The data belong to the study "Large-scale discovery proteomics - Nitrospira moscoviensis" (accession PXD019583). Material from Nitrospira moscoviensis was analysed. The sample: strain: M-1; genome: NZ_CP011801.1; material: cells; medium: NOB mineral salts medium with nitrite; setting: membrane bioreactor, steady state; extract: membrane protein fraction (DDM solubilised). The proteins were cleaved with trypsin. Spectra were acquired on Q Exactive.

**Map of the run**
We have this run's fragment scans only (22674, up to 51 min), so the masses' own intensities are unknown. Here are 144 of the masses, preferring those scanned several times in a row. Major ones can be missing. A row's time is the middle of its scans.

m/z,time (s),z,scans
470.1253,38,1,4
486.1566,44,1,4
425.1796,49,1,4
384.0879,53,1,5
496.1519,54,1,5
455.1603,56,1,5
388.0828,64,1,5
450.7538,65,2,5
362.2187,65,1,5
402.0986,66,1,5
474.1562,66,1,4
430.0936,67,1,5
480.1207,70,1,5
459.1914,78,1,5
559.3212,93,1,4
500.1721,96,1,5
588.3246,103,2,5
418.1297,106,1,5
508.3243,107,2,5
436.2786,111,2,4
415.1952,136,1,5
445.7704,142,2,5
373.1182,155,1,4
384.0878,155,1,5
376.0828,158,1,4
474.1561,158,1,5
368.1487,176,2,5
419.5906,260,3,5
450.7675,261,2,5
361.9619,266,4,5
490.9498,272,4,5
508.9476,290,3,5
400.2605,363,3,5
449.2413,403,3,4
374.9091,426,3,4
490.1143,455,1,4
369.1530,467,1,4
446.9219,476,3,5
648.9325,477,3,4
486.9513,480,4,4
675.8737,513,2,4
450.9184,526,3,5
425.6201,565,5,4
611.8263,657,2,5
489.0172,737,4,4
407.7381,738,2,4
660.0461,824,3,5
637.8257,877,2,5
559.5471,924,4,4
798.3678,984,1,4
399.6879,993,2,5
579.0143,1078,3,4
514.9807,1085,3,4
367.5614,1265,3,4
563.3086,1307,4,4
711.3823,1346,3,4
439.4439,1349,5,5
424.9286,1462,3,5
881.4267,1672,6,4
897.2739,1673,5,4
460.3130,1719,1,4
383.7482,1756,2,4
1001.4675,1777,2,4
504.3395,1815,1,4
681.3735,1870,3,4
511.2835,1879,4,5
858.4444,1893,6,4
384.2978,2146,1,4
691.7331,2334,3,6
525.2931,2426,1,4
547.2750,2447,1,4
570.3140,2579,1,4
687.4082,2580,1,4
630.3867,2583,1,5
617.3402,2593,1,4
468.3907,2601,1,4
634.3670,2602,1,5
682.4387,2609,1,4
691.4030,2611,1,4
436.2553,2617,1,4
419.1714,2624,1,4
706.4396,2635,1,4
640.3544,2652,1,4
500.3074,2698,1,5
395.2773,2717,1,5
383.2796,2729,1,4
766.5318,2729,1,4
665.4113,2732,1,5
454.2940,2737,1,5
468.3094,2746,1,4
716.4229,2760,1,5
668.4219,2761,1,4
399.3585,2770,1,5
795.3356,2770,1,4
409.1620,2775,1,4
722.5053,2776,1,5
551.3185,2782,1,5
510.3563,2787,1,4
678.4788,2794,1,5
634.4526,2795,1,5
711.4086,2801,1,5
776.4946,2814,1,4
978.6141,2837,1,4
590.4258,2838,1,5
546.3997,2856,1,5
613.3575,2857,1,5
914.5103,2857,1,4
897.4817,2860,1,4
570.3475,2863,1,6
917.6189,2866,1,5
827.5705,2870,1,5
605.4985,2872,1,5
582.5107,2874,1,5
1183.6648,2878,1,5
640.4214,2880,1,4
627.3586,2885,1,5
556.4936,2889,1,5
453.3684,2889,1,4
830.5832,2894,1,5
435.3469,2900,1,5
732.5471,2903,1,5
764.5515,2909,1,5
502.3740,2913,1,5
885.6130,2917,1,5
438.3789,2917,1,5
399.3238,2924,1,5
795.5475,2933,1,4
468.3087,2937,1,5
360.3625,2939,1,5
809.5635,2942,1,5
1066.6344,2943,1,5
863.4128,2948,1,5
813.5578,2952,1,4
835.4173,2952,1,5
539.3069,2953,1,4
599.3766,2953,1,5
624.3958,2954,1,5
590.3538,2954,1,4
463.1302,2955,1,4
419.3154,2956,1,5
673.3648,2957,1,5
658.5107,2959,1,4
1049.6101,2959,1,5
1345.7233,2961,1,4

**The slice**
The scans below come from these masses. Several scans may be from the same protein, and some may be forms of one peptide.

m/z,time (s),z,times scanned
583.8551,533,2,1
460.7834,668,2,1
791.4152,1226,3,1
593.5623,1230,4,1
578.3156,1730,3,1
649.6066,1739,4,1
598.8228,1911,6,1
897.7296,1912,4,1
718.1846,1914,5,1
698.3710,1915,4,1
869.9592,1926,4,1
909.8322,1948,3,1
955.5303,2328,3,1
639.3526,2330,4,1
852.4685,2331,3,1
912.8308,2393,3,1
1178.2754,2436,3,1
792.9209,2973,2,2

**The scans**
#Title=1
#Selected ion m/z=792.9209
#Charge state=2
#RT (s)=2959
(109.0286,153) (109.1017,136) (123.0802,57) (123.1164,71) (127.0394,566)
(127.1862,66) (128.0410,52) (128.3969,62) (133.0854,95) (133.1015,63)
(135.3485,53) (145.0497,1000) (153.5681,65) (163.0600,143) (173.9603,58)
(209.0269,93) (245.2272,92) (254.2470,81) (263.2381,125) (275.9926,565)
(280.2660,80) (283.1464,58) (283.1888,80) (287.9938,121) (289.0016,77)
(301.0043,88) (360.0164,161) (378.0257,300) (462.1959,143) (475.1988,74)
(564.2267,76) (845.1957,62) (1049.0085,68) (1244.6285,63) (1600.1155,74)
Peak labels: none made
Top candidate: none found

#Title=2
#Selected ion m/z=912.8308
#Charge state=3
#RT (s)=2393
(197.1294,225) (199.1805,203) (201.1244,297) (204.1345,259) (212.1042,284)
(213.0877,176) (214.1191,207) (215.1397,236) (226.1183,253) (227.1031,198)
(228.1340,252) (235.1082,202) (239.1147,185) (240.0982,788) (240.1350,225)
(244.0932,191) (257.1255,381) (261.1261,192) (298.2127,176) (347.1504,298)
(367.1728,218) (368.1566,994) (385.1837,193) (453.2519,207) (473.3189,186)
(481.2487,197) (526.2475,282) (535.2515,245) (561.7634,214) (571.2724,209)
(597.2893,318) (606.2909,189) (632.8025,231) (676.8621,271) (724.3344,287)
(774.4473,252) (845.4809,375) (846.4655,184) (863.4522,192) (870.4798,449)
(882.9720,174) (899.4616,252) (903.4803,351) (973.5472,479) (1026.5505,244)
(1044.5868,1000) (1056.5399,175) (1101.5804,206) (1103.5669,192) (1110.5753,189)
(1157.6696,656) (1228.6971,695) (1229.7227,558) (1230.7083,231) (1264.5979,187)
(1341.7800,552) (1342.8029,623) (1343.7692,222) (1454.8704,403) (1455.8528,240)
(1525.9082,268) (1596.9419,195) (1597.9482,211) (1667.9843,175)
Peak labels: 214.1191 [internal AAA]; 228.1340 [internal IN]; 239.1147 [b_2-H2O]; 240.0982 [b_2-NH3]; 244.0932 [internal NE]; 257.1255 [b_2]; 298.2127 [internal AIL]; 367.1728 [b_3-H2O]; 368.1566 [b_3-NH3]; 385.1837 [b_3]; 473.3189 [y_4]; 481.2487 [b_4-NH3]; 724.3344 [b_6-NH3]; 774.4473 [y_7]; 845.4809 [y_8]; 973.5472 [y_9]; 1044.5868 [y_10]; 1157.6696 [y_11]; 1228.6971 [y_12]; 1264.5979 [b_13-H2O]; 1341.7800 [y_13]; 1454.8704 [y_14]; 1525.9082 [y_15]; 1596.9419 [y_16]; 1597.9482 [y_16 isotope]; 1667.9843 [y_17]
Top candidate: QQQINEAEGAAAAILAIAQATAEGLRK
Estimated confidence: 0.99

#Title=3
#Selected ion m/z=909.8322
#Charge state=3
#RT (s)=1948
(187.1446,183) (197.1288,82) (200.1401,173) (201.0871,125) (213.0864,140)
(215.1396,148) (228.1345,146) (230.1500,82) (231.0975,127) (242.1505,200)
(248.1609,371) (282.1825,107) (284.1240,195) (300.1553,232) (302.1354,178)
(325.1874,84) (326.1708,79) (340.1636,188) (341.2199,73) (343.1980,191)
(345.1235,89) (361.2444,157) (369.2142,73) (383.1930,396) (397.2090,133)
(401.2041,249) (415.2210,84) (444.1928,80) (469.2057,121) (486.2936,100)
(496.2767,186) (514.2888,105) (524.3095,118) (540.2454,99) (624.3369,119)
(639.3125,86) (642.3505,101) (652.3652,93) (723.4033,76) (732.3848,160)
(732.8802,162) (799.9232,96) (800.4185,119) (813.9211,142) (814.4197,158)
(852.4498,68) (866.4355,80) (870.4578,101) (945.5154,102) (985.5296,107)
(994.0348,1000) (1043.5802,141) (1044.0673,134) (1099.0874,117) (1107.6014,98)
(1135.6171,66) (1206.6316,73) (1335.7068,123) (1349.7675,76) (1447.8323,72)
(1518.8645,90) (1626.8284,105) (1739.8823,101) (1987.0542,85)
Peak labels: 187.1446 [internal TI-CO]; 197.1288 [internal VP]; 200.1401 [internal QV-CO]; 201.0871 [internal AE]; 213.0864 [internal ET-H2O]; 215.1396 [internal TI]; 228.1345 [internal QV]; 230.1500 [y_2-H2O]; 231.0975 [internal ET]; 242.1505 [internal IQ]; 248.1609 [y_2]; 284.1240 [internal AET-H2O]; 300.1553 [b_3]; 302.1354 [internal AET]; 325.1874 [internal QVP]; 340.1636 [internal PGGQ]; 341.2199 [internal IQV]; 343.1980 [internal TIQ]; 361.2444 [y_3]; 383.1930 [b_4-H2O]; 401.2041 [b_4]; 415.2210 [internal AETI]; 469.2057 [internal PGGQE]; 486.2936 [a_5]; 496.2767 [b_5-H2O]; 514.2888 [b_5]; 524.3095 [y_4]; 540.2454 [internal PGGQEA]; 624.3369 [b_6-H2O]; 642.3505 [b_6]; 652.3652 [y_5]; 723.4033 [b_7-H2O]; 852.4498 [y_7]; 945.5154 [y_17++]; 985.5296 [y_18-NH3++]; 994.0348 [y_18++]; 1043.5802 [y_19++]; 1099.0874 [y_20-NH3++]; 1107.6014 [y_9]; 1447.8323 [y_12]; 1518.8645 [y_13]; 1987.0542 [y_18]
Top candidate: VAETIQVPGGQEAVQLRVAEQYITK
Estimated confidence: 0.99

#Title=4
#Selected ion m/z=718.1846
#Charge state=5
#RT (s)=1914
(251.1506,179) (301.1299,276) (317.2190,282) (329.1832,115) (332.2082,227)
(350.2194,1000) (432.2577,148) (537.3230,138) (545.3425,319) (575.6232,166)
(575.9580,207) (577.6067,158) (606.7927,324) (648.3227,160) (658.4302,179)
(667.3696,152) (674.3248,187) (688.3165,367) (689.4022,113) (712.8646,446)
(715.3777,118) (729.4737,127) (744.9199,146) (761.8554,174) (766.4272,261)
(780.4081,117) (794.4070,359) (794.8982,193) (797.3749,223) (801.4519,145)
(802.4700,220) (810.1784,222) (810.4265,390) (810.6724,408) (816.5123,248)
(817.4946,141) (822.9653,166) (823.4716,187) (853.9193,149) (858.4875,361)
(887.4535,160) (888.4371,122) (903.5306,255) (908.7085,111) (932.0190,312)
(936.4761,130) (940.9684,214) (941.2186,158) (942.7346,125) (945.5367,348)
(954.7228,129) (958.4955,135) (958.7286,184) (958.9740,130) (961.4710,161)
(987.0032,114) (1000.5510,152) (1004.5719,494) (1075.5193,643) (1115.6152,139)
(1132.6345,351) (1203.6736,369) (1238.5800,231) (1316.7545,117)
Peak labels: 251.1506 [internal LH]; 301.1299 [internal YH]; 317.2190 [y_3]; 329.1832 [internal LSQ]; 332.2082 [b_3-H2O]; 350.2194 [b_3]; 575.6232 [b_15+++]; 575.9580 [b_15+++ isotope]; 648.3227 [b_17+++]; 667.3696 [y_18+++]; 689.4022 [y_6]; 712.8646 [b_13++]; 766.4272 [y_14++]; 794.4070 [b_14++]; 802.4700 [b_7]; 822.9653 [y_15++]; 823.4716 [y_15++ isotope]; 853.9193 [b_15-H2O++]; 858.4875 [y_16++]; 903.5306 [y_8]; 932.0190 [y_17++]; 1000.5510 [y_18++]; 1004.5719 [y_9]; 1115.6152 [y_10-NH3]; 1132.6345 [y_10]; 1203.6736 [y_11]; 1316.7545 [y_12]
Top candidate: VLHPQRASYGISDYHFALSQLAQTTLRSEIGK
Estimated confidence: 0.90

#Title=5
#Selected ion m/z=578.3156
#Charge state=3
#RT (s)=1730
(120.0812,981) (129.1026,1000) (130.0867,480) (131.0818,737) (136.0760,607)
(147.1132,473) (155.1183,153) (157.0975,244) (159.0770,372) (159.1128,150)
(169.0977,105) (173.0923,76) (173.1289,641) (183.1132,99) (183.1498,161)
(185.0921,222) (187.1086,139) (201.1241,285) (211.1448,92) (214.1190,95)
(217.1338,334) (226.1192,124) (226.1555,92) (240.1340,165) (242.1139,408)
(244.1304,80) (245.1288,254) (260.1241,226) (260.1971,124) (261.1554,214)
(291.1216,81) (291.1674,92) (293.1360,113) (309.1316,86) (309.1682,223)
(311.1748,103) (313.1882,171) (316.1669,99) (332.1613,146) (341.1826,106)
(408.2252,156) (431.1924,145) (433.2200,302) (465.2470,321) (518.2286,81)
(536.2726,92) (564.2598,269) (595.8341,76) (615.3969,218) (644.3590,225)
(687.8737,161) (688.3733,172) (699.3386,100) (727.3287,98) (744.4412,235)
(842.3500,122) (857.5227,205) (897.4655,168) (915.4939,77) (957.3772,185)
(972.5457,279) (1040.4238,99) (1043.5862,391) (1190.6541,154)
Peak labels: 120.0812 [imm(F)]; 129.1026 [y_1-H2O]; 130.0867 [y_1-NH3]; 131.0818 [a_2]; 147.1132 [y_1]; 159.0770 [b_2]; 242.1139 [b_3-H2O]; 260.1241 [b_3]; 316.1669 [internal PFA]; 332.1613 [internal SPF]; 341.1826 [b_4-H2O]; 431.1924 [internal PFAD]; 595.8341 [y_10++]; 615.3969 [y_5]; 644.3590 [y_11++]; 687.8737 [y_12++]; 688.3733 [y_12++ isotope]; 744.4412 [y_6]; 857.5227 [y_7]; 972.5457 [y_8]; 1043.5862 [y_9]; 1190.6541 [y_10]
Top candidate: SATVSPFADLEARLQK
Estimated confidence: 0.99

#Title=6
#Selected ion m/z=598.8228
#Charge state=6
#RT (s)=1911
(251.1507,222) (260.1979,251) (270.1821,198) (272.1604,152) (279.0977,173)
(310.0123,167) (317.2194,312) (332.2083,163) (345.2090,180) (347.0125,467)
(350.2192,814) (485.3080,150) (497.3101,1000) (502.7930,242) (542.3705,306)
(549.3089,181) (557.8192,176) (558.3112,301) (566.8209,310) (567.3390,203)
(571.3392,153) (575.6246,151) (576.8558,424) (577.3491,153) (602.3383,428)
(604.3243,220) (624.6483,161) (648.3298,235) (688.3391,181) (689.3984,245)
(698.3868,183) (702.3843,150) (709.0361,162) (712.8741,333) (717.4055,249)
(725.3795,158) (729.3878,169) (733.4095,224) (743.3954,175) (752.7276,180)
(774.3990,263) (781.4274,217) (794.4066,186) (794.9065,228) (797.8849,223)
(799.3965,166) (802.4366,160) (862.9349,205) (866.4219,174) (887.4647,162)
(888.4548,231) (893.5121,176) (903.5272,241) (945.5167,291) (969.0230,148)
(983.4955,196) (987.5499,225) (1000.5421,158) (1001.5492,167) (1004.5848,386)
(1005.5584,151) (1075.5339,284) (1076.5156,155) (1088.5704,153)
Peak labels: 272.1604 [internal ALS]; 317.2194 [y_3]; 332.2083 [b_3-H2O]; 345.2090 [y_6++]; 350.2192 [b_3]; 502.7930 [y_9++]; 557.8192 [y_10-H2O++]; 558.3112 [b_5-NH3]; 566.8209 [y_10++]; 575.6246 [b_15+++]; 602.3383 [y_11++]; 624.6483 [b_16+++]; 648.3298 [b_17+++]; 689.3984 [y_6]; 712.8741 [b_13++]; 794.4066 [b_14++]; 794.9065 [b_14++ isotope]; 862.9349 [b_15++]; 903.5272 [y_8]; 987.5499 [y_9-NH3]; 1000.5421 [y_18++]; 1004.5848 [y_9]
Top candidate: VLHPQRASYGISDYHFALSQLAQTTLRSEIGK picked at isotope +1
Estimated confidence: 0.90

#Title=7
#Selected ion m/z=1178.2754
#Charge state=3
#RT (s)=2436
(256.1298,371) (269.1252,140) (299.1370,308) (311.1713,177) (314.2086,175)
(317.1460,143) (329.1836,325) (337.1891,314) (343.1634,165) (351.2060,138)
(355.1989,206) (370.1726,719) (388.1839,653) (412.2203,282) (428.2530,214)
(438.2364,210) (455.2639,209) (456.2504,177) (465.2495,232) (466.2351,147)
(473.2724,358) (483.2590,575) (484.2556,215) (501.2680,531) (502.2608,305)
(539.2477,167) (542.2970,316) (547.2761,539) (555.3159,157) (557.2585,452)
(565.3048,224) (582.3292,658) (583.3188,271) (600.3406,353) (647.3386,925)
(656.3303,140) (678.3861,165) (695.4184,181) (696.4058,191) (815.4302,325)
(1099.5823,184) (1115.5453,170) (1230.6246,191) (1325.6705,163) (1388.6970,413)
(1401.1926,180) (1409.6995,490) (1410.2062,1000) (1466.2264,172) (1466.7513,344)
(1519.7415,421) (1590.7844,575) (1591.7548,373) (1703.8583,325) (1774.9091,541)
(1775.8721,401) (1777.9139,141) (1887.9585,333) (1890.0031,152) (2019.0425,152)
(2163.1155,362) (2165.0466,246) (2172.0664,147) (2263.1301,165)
Peak labels: 256.1298 [internal PAS]; 269.1252 [b_3-H2O]; 299.1370 [internal TNT-H2O]; 311.1713 [internal NTL-H2O]; 314.2086 [internal TLV]; 317.1460 [internal TNT]; 329.1836 [internal NTL]; 343.1634 [internal PGST]; 355.1989 [internal PASV]; 370.1726 [b_4-H2O]; 388.1839 [b_4]; 428.2530 [internal NTLV]; 473.2724 [a_5]; 483.2590 [b_5-H2O]; 501.2680 [b_5]; 542.2970 [internal PGSTAK]; 557.2585 [internal PASVSD]; 582.3292 [b_6-H2O]; 583.3188 [b_6-NH3]; 600.3406 [b_6]; 647.3386 [y_7]; 695.4184 [b_7-H2O]; 696.4058 [b_7-NH3]; 815.4302 [y_9]; 1099.5823 [y_11]; 1230.6246 [y_12]; 1325.6705 [y_27++]; 1388.6970 [y_14]; 1401.1926 [y_29-NH3++]; 1409.6995 [y_29++]; 1410.2062 [y_29++ isotope]; 1466.2264 [y_30++]; 1519.7415 [y_15]; 1590.7844 [y_16]; 1703.8583 [y_17]; 1774.9091 [y_18]; 1887.9585 [y_19]; 2019.0425 [y_20]
Top candidate: ATNTLVLPASVSDVGSMIALAMSAMRQPAPGSTAKS picked at isotope +2
Estimated confidence: 0.90

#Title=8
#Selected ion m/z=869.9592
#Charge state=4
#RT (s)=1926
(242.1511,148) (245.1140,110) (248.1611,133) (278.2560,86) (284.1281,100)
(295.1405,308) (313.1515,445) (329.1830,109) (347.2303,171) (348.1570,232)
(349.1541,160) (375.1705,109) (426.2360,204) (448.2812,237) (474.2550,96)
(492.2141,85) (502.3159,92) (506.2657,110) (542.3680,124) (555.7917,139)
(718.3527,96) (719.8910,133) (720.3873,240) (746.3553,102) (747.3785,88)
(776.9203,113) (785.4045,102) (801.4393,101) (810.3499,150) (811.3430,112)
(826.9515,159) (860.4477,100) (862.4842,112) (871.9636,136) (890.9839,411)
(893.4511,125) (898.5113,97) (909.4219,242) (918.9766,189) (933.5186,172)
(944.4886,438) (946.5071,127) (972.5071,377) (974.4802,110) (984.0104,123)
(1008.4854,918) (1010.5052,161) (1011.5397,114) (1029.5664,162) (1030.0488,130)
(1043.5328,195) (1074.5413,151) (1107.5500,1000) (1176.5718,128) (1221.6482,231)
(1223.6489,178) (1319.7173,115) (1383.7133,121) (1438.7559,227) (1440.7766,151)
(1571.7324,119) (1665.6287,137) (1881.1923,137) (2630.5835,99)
Peak labels: 295.1405 [internal PSQ-H2O]; 313.1515 [internal PSQ]; 329.1830 [internal SQL]; 347.2303 [y_3]; 426.2360 [internal PSQL]; 448.2812 [y_4]; 719.8910 [y_13++]; 720.3873 [y_13++ isotope]; 826.9515 [y_15++]; 862.4842 [y_16++]; 890.9839 [y_17++]; 893.4511 [b_7]; 944.4886 [b_8-CH4SO]; 972.5071 [y_18++]; 1008.4854 [b_8]; 1010.5052 [b_18-H2O++]; 1107.5500 [b_9]; 1438.7559 [y_13]
Top candidate: VVYDRM(+15.99)LDVPSQLYGATLGSSYQRQALTLSK picked at isotope +1
Estimated confidence: 0.90

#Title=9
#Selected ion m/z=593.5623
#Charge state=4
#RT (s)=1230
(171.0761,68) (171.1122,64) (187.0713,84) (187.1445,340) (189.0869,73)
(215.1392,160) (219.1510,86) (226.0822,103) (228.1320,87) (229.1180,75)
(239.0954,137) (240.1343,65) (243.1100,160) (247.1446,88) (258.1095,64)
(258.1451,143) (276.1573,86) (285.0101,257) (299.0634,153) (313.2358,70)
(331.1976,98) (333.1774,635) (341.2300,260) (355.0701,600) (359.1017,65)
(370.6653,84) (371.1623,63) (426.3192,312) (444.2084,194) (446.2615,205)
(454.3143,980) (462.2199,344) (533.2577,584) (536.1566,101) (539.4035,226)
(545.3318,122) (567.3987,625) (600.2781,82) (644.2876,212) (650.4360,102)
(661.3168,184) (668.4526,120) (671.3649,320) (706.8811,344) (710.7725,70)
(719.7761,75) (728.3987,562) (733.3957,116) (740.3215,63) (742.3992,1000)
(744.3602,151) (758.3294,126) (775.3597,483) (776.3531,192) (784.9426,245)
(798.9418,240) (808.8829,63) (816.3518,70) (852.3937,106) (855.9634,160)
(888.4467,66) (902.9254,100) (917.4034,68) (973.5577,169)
Peak labels: 171.0761 [internal TS-H2O]; 187.0713 [internal EG]; 187.1445 [internal LT-CO]; 189.0869 [internal TS]; 215.1392 [internal LT]; 219.1510 [b_4-NH3++]; 243.1100 [internal NQ]; 258.1095 [internal DAA]; 258.1451 [y_2-H2O]; 276.1573 [y_2]; 313.2358 [a_3]; 333.1774 [y_3]; 341.2300 [b_3]; 426.3192 [a_4]; 444.2084 [y_4-H2O]; 454.3143 [b_4]; 462.2199 [y_4]; 533.2577 [y_5]; 539.4035 [a_5]; 567.3987 [b_5]; 644.2876 [y_6-NH3]; 650.4360 [b_6-H2O]; 661.3168 [y_6]; 668.4526 [b_6]; 671.3649 [b_12++]; 706.8811 [b_13++]; 733.3957 [b_14-H2O++]; 742.3992 [b_14++]; 744.3602 [y_14++]; 758.3294 [y_7-NH3]; 775.3597 [y_7]; 798.9418 [b_15++]; 808.8829 [y_15++]; 852.3937 [y_16++]; 855.9634 [b_16++]; 888.4467 [y_8]; 902.9254 [y_17++]
Top candidate: RALILTSEGERDAAINQAEGEK
Estimated confidence: 0.99

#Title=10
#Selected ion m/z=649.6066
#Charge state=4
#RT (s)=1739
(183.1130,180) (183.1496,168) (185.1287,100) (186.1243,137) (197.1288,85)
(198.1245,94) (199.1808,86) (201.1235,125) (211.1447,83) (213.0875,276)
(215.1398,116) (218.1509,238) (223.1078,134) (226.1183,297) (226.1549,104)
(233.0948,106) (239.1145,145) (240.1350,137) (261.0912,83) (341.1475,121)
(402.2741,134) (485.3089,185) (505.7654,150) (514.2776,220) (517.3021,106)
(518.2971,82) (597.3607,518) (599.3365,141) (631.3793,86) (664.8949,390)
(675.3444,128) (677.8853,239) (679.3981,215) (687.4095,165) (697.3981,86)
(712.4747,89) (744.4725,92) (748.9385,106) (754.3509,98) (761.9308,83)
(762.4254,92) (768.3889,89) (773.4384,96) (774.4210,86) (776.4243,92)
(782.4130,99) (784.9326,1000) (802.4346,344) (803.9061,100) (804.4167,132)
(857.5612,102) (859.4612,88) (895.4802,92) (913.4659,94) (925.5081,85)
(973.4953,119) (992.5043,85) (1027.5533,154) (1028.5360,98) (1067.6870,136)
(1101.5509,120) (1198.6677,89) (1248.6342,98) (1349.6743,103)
Peak labels: 201.1235 [y_2-NH3]; 218.1509 [y_2]; 341.1475 [internal DPQ]; 402.2741 [y_4]; 505.7654 [y_10-NH3++]; 514.2776 [y_10++]; 517.3021 [y_5]; 597.3607 [b_11++]; 687.4095 [y_7]; 776.4243 [b_14-NH3++]; 784.9326 [b_14++]; 802.4346 [y_8]; 913.4659 [y_9-NH3]; 1027.5533 [y_10]
Top candidate: VDVIRRGIAVNYPDPQDGLDALAK
Estimated confidence: 0.90

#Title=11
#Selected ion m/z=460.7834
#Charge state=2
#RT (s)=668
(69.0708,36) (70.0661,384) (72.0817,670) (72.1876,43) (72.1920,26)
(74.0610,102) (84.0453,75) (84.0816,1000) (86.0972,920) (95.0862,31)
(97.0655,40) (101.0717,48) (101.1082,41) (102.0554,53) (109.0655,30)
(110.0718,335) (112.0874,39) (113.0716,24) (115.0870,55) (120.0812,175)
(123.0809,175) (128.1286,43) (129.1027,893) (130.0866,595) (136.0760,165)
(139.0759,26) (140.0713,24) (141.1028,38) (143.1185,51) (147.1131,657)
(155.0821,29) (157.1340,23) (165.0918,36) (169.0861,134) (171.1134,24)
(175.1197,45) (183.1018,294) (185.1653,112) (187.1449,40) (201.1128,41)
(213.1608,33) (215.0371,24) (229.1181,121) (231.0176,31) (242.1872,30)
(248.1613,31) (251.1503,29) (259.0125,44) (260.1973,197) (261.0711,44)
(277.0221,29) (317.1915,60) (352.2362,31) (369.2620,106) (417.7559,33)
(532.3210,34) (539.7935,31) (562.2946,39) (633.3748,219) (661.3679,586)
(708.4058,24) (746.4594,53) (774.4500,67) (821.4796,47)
Peak labels: 72.0817 [imm(V)]; 84.0453 [imm(E-H2O)]; 84.0816 [imm(K-NH3)]; 86.0972 [imm(L/I)]; 101.1082 [imm(K)]; 102.0554 [imm(E)]; 112.0874 [imm(R-NH3)]; 129.1027 [y_1-H2O]; 130.0866 [y_1-NH3]; 136.0760 [imm(Y)]; 147.1131 [y_1]; 185.1653 [a_2]; 213.1608 [b_2]; 242.1872 [y_2-H2O]; 260.1973 [y_2]; 352.2362 [b_3-NH3]; 369.2620 [b_3]; 532.3210 [b_4]; 633.3748 [a_5]; 661.3679 [b_5]; 708.4058 [y_5]; 746.4594 [a_6]; 774.4500 [b_6]
Top candidate: VLRYEIK
Estimated confidence: 0.98

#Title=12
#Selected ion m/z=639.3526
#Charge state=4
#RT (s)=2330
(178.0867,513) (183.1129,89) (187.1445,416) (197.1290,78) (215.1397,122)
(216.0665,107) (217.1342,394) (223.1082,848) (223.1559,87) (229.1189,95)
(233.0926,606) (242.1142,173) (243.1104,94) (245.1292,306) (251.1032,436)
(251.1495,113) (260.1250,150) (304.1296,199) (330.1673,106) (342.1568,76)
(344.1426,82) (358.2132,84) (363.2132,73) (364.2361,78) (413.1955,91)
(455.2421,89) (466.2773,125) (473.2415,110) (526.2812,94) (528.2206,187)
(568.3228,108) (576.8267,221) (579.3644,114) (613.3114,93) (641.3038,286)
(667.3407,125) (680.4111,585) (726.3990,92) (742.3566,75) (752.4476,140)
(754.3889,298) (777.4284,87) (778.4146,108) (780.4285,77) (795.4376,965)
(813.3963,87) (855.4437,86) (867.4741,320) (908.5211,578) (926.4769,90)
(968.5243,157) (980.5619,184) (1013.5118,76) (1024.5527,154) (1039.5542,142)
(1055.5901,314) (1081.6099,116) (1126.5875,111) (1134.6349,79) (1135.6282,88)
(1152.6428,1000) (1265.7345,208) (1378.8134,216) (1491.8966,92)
Peak labels: 187.1445 [internal TL-CO]; 197.1290 [internal TL-H2O]; 215.1397 [internal TL]; 217.1342 [internal PF-CO]; 223.1082 [a_2]; 223.1559 [internal HI-CO]; 229.1189 [internal LD]; 233.0926 [b_2-H2O]; 242.1142 [internal SAT-H2O]; 245.1292 [internal PF]; 251.1032 [b_2]; 251.1495 [internal HI]; 260.1250 [internal SAT]; 304.1296 [b_3-H2O]; 330.1673 [internal TLD]; 342.1568 [internal GFH]; 358.2132 [internal LPF]; 364.2361 [internal HIL]; 413.1955 [internal AGFH]; 455.2421 [internal GFHI]; 466.2773 [y_3]; 473.2415 [internal PFID]; 576.8267 [y_9++]; 579.3644 [y_4]; 680.4111 [y_5]; 777.4284 [y_6-H2O]; 778.4146 [y_6-NH3]; 795.4376 [y_6]; 908.5211 [y_7]; 1055.5901 [y_8]; 1134.6349 [y_9-H2O]; 1135.6282 [y_9-H2O isotope]; 1152.6428 [y_9]; 1265.7345 [y_10]; 1378.8134 [y_11]; 1491.8966 [y_12]
Top candidate: YSATLDAGFHILLPFIDTIRYK
Estimated confidence: 0.99

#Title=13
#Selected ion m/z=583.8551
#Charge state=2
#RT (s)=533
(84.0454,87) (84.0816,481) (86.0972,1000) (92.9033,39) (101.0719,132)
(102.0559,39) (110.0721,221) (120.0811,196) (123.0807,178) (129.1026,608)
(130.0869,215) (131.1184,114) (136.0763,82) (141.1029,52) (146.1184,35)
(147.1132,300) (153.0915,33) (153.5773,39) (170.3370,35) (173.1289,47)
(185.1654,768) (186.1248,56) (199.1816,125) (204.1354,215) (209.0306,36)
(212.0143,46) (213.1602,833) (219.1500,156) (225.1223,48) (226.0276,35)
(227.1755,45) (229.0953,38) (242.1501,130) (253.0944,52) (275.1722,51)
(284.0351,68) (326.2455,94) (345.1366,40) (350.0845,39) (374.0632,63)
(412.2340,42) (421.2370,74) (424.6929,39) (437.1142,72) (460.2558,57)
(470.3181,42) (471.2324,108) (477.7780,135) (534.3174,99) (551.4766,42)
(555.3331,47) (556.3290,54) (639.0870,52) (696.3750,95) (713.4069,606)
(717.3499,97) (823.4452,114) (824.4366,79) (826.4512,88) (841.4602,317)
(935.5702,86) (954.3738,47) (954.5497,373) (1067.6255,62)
Peak labels: 84.0454 [imm(Q-NH3)]; 84.0816 [imm(K-NH3)]; 86.0972 [imm(L/I)]; 101.0719 [imm(Q)]; 129.1026 [y_1-H2O]; 130.0869 [y_1-NH3]; 147.1132 [y_1]; 185.1654 [a_2]; 186.1248 [y_2-H2O]; 199.1816 [internal LI-CO]; 204.1354 [y_2]; 213.1602 [b_2]; 227.1755 [internal LI]; 242.1501 [internal IQ]; 275.1722 [y_3]; 326.2455 [b_3]; 421.2370 [y_8++]; 460.2558 [y_5]; 477.7780 [y_9++]; 534.3174 [y_10++]; 696.3750 [y_7-NH3]; 713.4069 [y_7]; 824.4366 [y_8-NH3]; 841.4602 [y_8]; 954.5497 [y_9]; 1067.6255 [y_10]
Top candidate: VLIQPRGQAGK
Estimated confidence: 0.99

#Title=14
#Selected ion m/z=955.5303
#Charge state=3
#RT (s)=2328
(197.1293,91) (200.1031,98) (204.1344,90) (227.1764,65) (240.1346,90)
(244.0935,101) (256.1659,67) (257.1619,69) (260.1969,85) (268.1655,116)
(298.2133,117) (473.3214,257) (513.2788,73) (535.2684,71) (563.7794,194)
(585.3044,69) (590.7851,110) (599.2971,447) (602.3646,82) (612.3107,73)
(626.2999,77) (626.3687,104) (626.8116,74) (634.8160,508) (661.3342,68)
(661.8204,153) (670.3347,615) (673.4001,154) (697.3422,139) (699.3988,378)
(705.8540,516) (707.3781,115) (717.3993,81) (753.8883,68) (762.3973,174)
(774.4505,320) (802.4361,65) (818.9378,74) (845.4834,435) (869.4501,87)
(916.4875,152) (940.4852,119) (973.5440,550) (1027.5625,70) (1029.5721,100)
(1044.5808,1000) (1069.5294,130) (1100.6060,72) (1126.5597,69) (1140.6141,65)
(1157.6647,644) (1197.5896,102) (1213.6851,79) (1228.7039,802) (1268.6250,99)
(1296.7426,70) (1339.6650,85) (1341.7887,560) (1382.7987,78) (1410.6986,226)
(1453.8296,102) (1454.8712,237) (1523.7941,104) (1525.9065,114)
Compared with scan 2, the neutral mass is about 128.10 Da heavier. Shared peaks include that scan's y_8, y_9, y_10, y_11, y_12, y_13, y_14 and y_15. Moved by the same mass: that scan's b_3 to 513.2788 (b_4 here).
Peak labels: 200.1031 [internal AQ]; 227.1764 [internal IL]; 240.1346 [b_2-NH3]; 244.0935 [internal NE]; 256.1659 [internal AAI]; 257.1619 [b_2]; 298.2133 [internal AIL]; 473.3214 [y_4]; 513.2788 [b_4]; 535.2684 [b_9++]; 563.7794 [b_10++]; 590.7851 [b_11-NH3++]; 599.2971 [b_11++]; 602.3646 [y_5]; 626.2999 [b_12-NH3++]; 626.3687 [b_5]; 634.8160 [b_12++]; 661.3342 [b_13-H2O++]; 661.8204 [b_13-NH3++]; 670.3347 [b_13++]; 673.4001 [y_6]; 697.3422 [b_14-NH3++]; 705.8540 [b_14++]; 753.8883 [b_15-NH3++]; 762.3973 [b_15++]; 774.4505 [y_7]; 818.9378 [b_16++]; 845.4834 [y_8]; 869.4501 [b_7]; 940.4852 [b_8]; 973.5440 [y_9]; 1027.5625 [y_10-NH3]; 1044.5808 [y_10]; 1069.5294 [b_9]; 1126.5597 [b_10]; 1157.6647 [y_11]; 1197.5896 [b_11]; 1228.7039 [y_12]; 1268.6250 [b_12]; 1339.6650 [b_13]; 1341.7887 [y_13]; 1410.6986 [b_14]; 1454.8712 [y_14]; 1523.7941 [b_15]; 1525.9065 [y_15]
Top candidate: KQQQINEAEGAAAAILAIAQATAEGLRK
Estimated confidence: 0.99

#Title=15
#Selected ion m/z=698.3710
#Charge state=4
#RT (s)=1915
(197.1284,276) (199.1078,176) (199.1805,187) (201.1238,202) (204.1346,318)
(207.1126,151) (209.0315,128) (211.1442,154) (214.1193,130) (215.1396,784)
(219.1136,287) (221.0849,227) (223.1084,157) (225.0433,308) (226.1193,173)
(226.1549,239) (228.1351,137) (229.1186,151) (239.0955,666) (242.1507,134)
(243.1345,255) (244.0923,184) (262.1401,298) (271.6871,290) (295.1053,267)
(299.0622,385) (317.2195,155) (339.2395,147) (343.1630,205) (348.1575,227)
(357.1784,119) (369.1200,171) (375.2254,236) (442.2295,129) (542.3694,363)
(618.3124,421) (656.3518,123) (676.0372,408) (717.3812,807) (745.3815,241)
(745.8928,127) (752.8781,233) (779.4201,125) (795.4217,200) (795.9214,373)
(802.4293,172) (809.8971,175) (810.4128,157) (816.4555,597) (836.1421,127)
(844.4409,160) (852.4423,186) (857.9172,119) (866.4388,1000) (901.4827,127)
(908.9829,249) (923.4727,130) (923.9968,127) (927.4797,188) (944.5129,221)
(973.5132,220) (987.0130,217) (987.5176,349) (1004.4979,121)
Peak labels: 215.1396 [a_2]; 243.1345 [b_2]; 262.1401 [y_2]; 343.1630 [internal VNE]; 357.1784 [internal NEL]; 375.2254 [y_3]; 442.2295 [internal VVNE]; 618.3124 [y_5]; 717.3812 [y_6]; 752.8781 [b_12++]; 816.4555 [y_7]; 857.9172 [b_14-NH3++]; 866.4388 [b_14++]; 927.4797 [y_8-NH3]; 944.5129 [y_8]; 987.0130 [b_16++]; 987.5176 [b_16++ isotope]; 1004.4979 [b_8]
Top candidate: IELDRTFEERTNINIQVVNELDK picked at isotope +2
Estimated confidence: 0.90

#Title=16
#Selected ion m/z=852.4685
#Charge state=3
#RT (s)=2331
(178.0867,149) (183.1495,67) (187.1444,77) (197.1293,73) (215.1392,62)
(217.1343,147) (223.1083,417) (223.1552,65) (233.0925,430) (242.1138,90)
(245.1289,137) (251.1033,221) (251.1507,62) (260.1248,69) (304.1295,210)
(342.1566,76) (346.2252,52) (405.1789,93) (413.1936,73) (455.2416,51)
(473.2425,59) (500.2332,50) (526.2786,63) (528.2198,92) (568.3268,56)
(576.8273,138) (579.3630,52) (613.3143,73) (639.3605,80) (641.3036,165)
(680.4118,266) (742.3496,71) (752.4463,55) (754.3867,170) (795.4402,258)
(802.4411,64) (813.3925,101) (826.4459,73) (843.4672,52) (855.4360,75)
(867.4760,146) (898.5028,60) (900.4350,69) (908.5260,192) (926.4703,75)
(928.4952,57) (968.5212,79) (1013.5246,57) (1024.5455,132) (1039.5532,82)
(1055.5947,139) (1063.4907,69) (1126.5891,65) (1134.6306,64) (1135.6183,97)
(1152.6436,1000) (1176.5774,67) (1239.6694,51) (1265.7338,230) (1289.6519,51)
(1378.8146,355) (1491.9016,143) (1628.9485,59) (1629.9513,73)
Peak labels: 187.1444 [internal TL-CO]; 197.1293 [internal TL-H2O]; 215.1392 [internal TL]; 217.1343 [internal PF-CO]; 223.1083 [a_2]; 223.1552 [internal HI-CO]; 233.0925 [b_2-H2O]; 242.1138 [internal SAT-H2O]; 245.1289 [internal PF]; 251.1033 [b_2]; 251.1507 [internal HI]; 260.1248 [internal SAT]; 304.1295 [b_3-H2O]; 342.1566 [internal GFH]; 405.1789 [b_4-H2O]; 413.1936 [internal AGFH]; 455.2416 [internal GFHI]; 473.2425 [internal PFID]; 576.8273 [y_9++]; 579.3630 [y_4]; 680.4118 [y_5]; 795.4402 [y_6]; 908.5260 [y_7]; 1055.5947 [y_8]; 1063.4907 [b_10]; 1134.6306 [y_9-H2O]; 1135.6183 [y_9-NH3]; 1152.6436 [y_9]; 1176.5774 [b_11]; 1265.7338 [y_10]; 1289.6519 [b_12]; 1378.8146 [y_11]; 1491.9016 [y_12]; 1628.9485 [y_13]; 1629.9513 [y_13 isotope]
Top candidate: YSATLDAGFHILLPFIDTIRYK picked at isotope +1
Estimated confidence: 0.99

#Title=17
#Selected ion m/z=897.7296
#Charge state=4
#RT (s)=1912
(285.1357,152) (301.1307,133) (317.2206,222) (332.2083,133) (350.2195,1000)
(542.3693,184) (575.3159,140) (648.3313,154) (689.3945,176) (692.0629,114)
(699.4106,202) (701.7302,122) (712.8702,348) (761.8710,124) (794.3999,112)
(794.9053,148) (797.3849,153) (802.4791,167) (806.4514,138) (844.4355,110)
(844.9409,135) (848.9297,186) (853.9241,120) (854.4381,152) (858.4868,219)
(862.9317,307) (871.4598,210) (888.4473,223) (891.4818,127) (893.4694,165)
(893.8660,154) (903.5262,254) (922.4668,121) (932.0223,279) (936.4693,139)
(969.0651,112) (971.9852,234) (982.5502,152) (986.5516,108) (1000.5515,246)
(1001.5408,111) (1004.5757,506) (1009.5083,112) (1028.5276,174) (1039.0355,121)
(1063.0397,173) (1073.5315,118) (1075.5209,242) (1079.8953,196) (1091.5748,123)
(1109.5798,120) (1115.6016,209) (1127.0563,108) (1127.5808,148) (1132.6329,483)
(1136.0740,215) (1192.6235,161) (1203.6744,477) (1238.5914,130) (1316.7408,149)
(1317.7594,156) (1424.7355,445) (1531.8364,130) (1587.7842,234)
Peak labels: 285.1357 [internal HF]; 301.1307 [internal YH]; 317.2206 [y_3]; 332.2083 [b_3-H2O]; 350.2195 [b_3]; 648.3313 [b_17+++]; 689.3945 [y_6]; 712.8702 [b_13++]; 794.3999 [b_14++]; 794.9053 [b_14++ isotope]; 802.4791 [b_7]; 844.4355 [y_30++++]; 853.9241 [b_15-H2O++]; 858.4868 [y_16++]; 862.9317 [b_15++]; 903.5262 [y_8]; 932.0223 [y_17++]; 936.4693 [b_16++]; 971.9852 [b_17++]; 1000.5515 [y_18++]; 1004.5757 [y_9]; 1028.5276 [b_18++]; 1063.0397 [b_19-H2O++]; 1079.8953 [y_29+++]; 1091.5748 [b_10-H2O]; 1109.5798 [b_10]; 1115.6016 [y_10-NH3]; 1127.0563 [b_20-H2O++]; 1132.6329 [y_10]; 1136.0740 [b_20++]; 1192.6235 [b_21++]; 1203.6744 [y_11]; 1316.7408 [y_12]; 1424.7355 [b_13]; 1531.8364 [y_14]; 1587.7842 [b_14]
Top candidate: VLHPQRASYGISDYHFALSQLAQTTLRSEIGK picked at isotope +1
Estimated confidence: 0.99

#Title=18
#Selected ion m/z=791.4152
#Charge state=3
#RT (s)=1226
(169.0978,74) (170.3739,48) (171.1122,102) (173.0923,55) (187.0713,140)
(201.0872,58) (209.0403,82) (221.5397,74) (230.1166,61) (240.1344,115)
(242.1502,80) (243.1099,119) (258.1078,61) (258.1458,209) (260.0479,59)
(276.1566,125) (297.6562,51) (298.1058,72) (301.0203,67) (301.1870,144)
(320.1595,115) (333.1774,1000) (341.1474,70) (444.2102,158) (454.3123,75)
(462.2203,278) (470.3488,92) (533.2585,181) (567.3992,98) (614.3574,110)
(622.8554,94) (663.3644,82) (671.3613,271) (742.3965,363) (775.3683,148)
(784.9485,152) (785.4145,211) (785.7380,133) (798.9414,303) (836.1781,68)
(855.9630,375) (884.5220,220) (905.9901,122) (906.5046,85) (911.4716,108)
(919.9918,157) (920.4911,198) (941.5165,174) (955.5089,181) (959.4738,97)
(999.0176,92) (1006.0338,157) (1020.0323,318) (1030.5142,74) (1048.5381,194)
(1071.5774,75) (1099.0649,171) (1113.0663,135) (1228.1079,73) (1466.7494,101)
Peak labels: 173.0923 [internal AE-CO]; 187.0713 [internal EG]; 201.0872 [internal AE]; 243.1099 [internal NQ]; 258.1078 [internal DAA]; 258.1458 [y_2-H2O]; 276.1566 [y_2]; 333.1774 [y_3]; 444.2102 [y_4-H2O]; 454.3123 [b_4]; 462.2203 [y_4]; 533.2585 [y_5]; 567.3992 [b_5]; 671.3613 [b_12++]; 742.3965 [b_14++]; 798.9414 [b_15++]; 855.9630 [b_16++]; 884.5220 [b_8]; 911.4716 [b_17-NH3++]; 919.9918 [b_17++]; 920.4911 [b_17++ isotope]; 955.5089 [b_18++]; 959.4738 [y_9]; 1020.0323 [b_19++]; 1030.5142 [y_10]; 1048.5381 [b_20++]; 1099.0649 [y_21-H2O++]; 1113.0663 [b_21++]
Top candidate: RALILTSEGERDAAINQAEGEK picked at isotope +1
Estimated confidence: 0.99

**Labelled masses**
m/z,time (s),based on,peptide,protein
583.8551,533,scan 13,VLIQPRGQAGK,parB
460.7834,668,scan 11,VLRYEIK,Stoml
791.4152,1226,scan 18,RALILTSEGERDAAINQAEGEK picked at isotope +1,Stoml
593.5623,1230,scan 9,RALILTSEGERDAAINQAEGEK,Stoml
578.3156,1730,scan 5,SATVSPFADLEARLQK,parB
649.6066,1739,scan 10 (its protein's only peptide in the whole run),VDVIRRGIAVNYPDPQDGLDALAK,cobT (rests on one peptide)
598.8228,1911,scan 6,VLHPQRASYGISDYHFALSQLAQTTLRSEIGK picked at isotope +1,Stoml
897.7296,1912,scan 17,VLHPQRASYGISDYHFALSQLAQTTLRSEIGK picked at isotope +1,Stoml
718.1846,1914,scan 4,VLHPQRASYGISDYHFALSQLAQTTLRSEIGK,Stoml
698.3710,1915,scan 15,IELDRTFEERTNINIQVVNELDK picked at isotope +2,Stoml
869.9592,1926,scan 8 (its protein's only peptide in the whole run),VVYDRM(+15.99)LDVPSQLYGATLGSSYQRQALTLSK picked at isotope +1,Putative 2-deoxycytidine 5-triphosphate deaminase (A0A0K2GHY9) (rests on one peptide)
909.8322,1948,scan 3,VAETIQVPGGQEAVQLRVAEQYITK,Stoml
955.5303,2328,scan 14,KQQQINEAEGAAAAILAIAQATAEGLRK,Stoml
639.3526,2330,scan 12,YSATLDAGFHILLPFIDTIRYK,Stoml
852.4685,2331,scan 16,YSATLDAGFHILLPFIDTIRYK picked at isotope +1,Stoml
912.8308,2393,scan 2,QQQINEAEGAAAAILAIAQATAEGLRK,Stoml
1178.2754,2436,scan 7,ATNTLVLPASVSDVGSMIALAMSAMRQPAPGSTAKS picked at isotope +2,Stoml
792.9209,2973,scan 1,unlabelled,-

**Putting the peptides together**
- Scans 2, 3, 4, 6, 7, 9, 11, 12, 14, 15, 16, 17 and 18: 9 peptides of Stomatin-like protein 2 (Stoml, A0A0K2GK56). These scans cover residues 40-61, 94-148, 157-163, 186-207, 218-270 and 277-312 of its 312 residues.
- Scans 5 and 13: 2 peptides of Chromosomal partitioning protein ParB (parB, A0A0K2G720). These scans cover residues 231-246 and 252-262 of its 282 residues.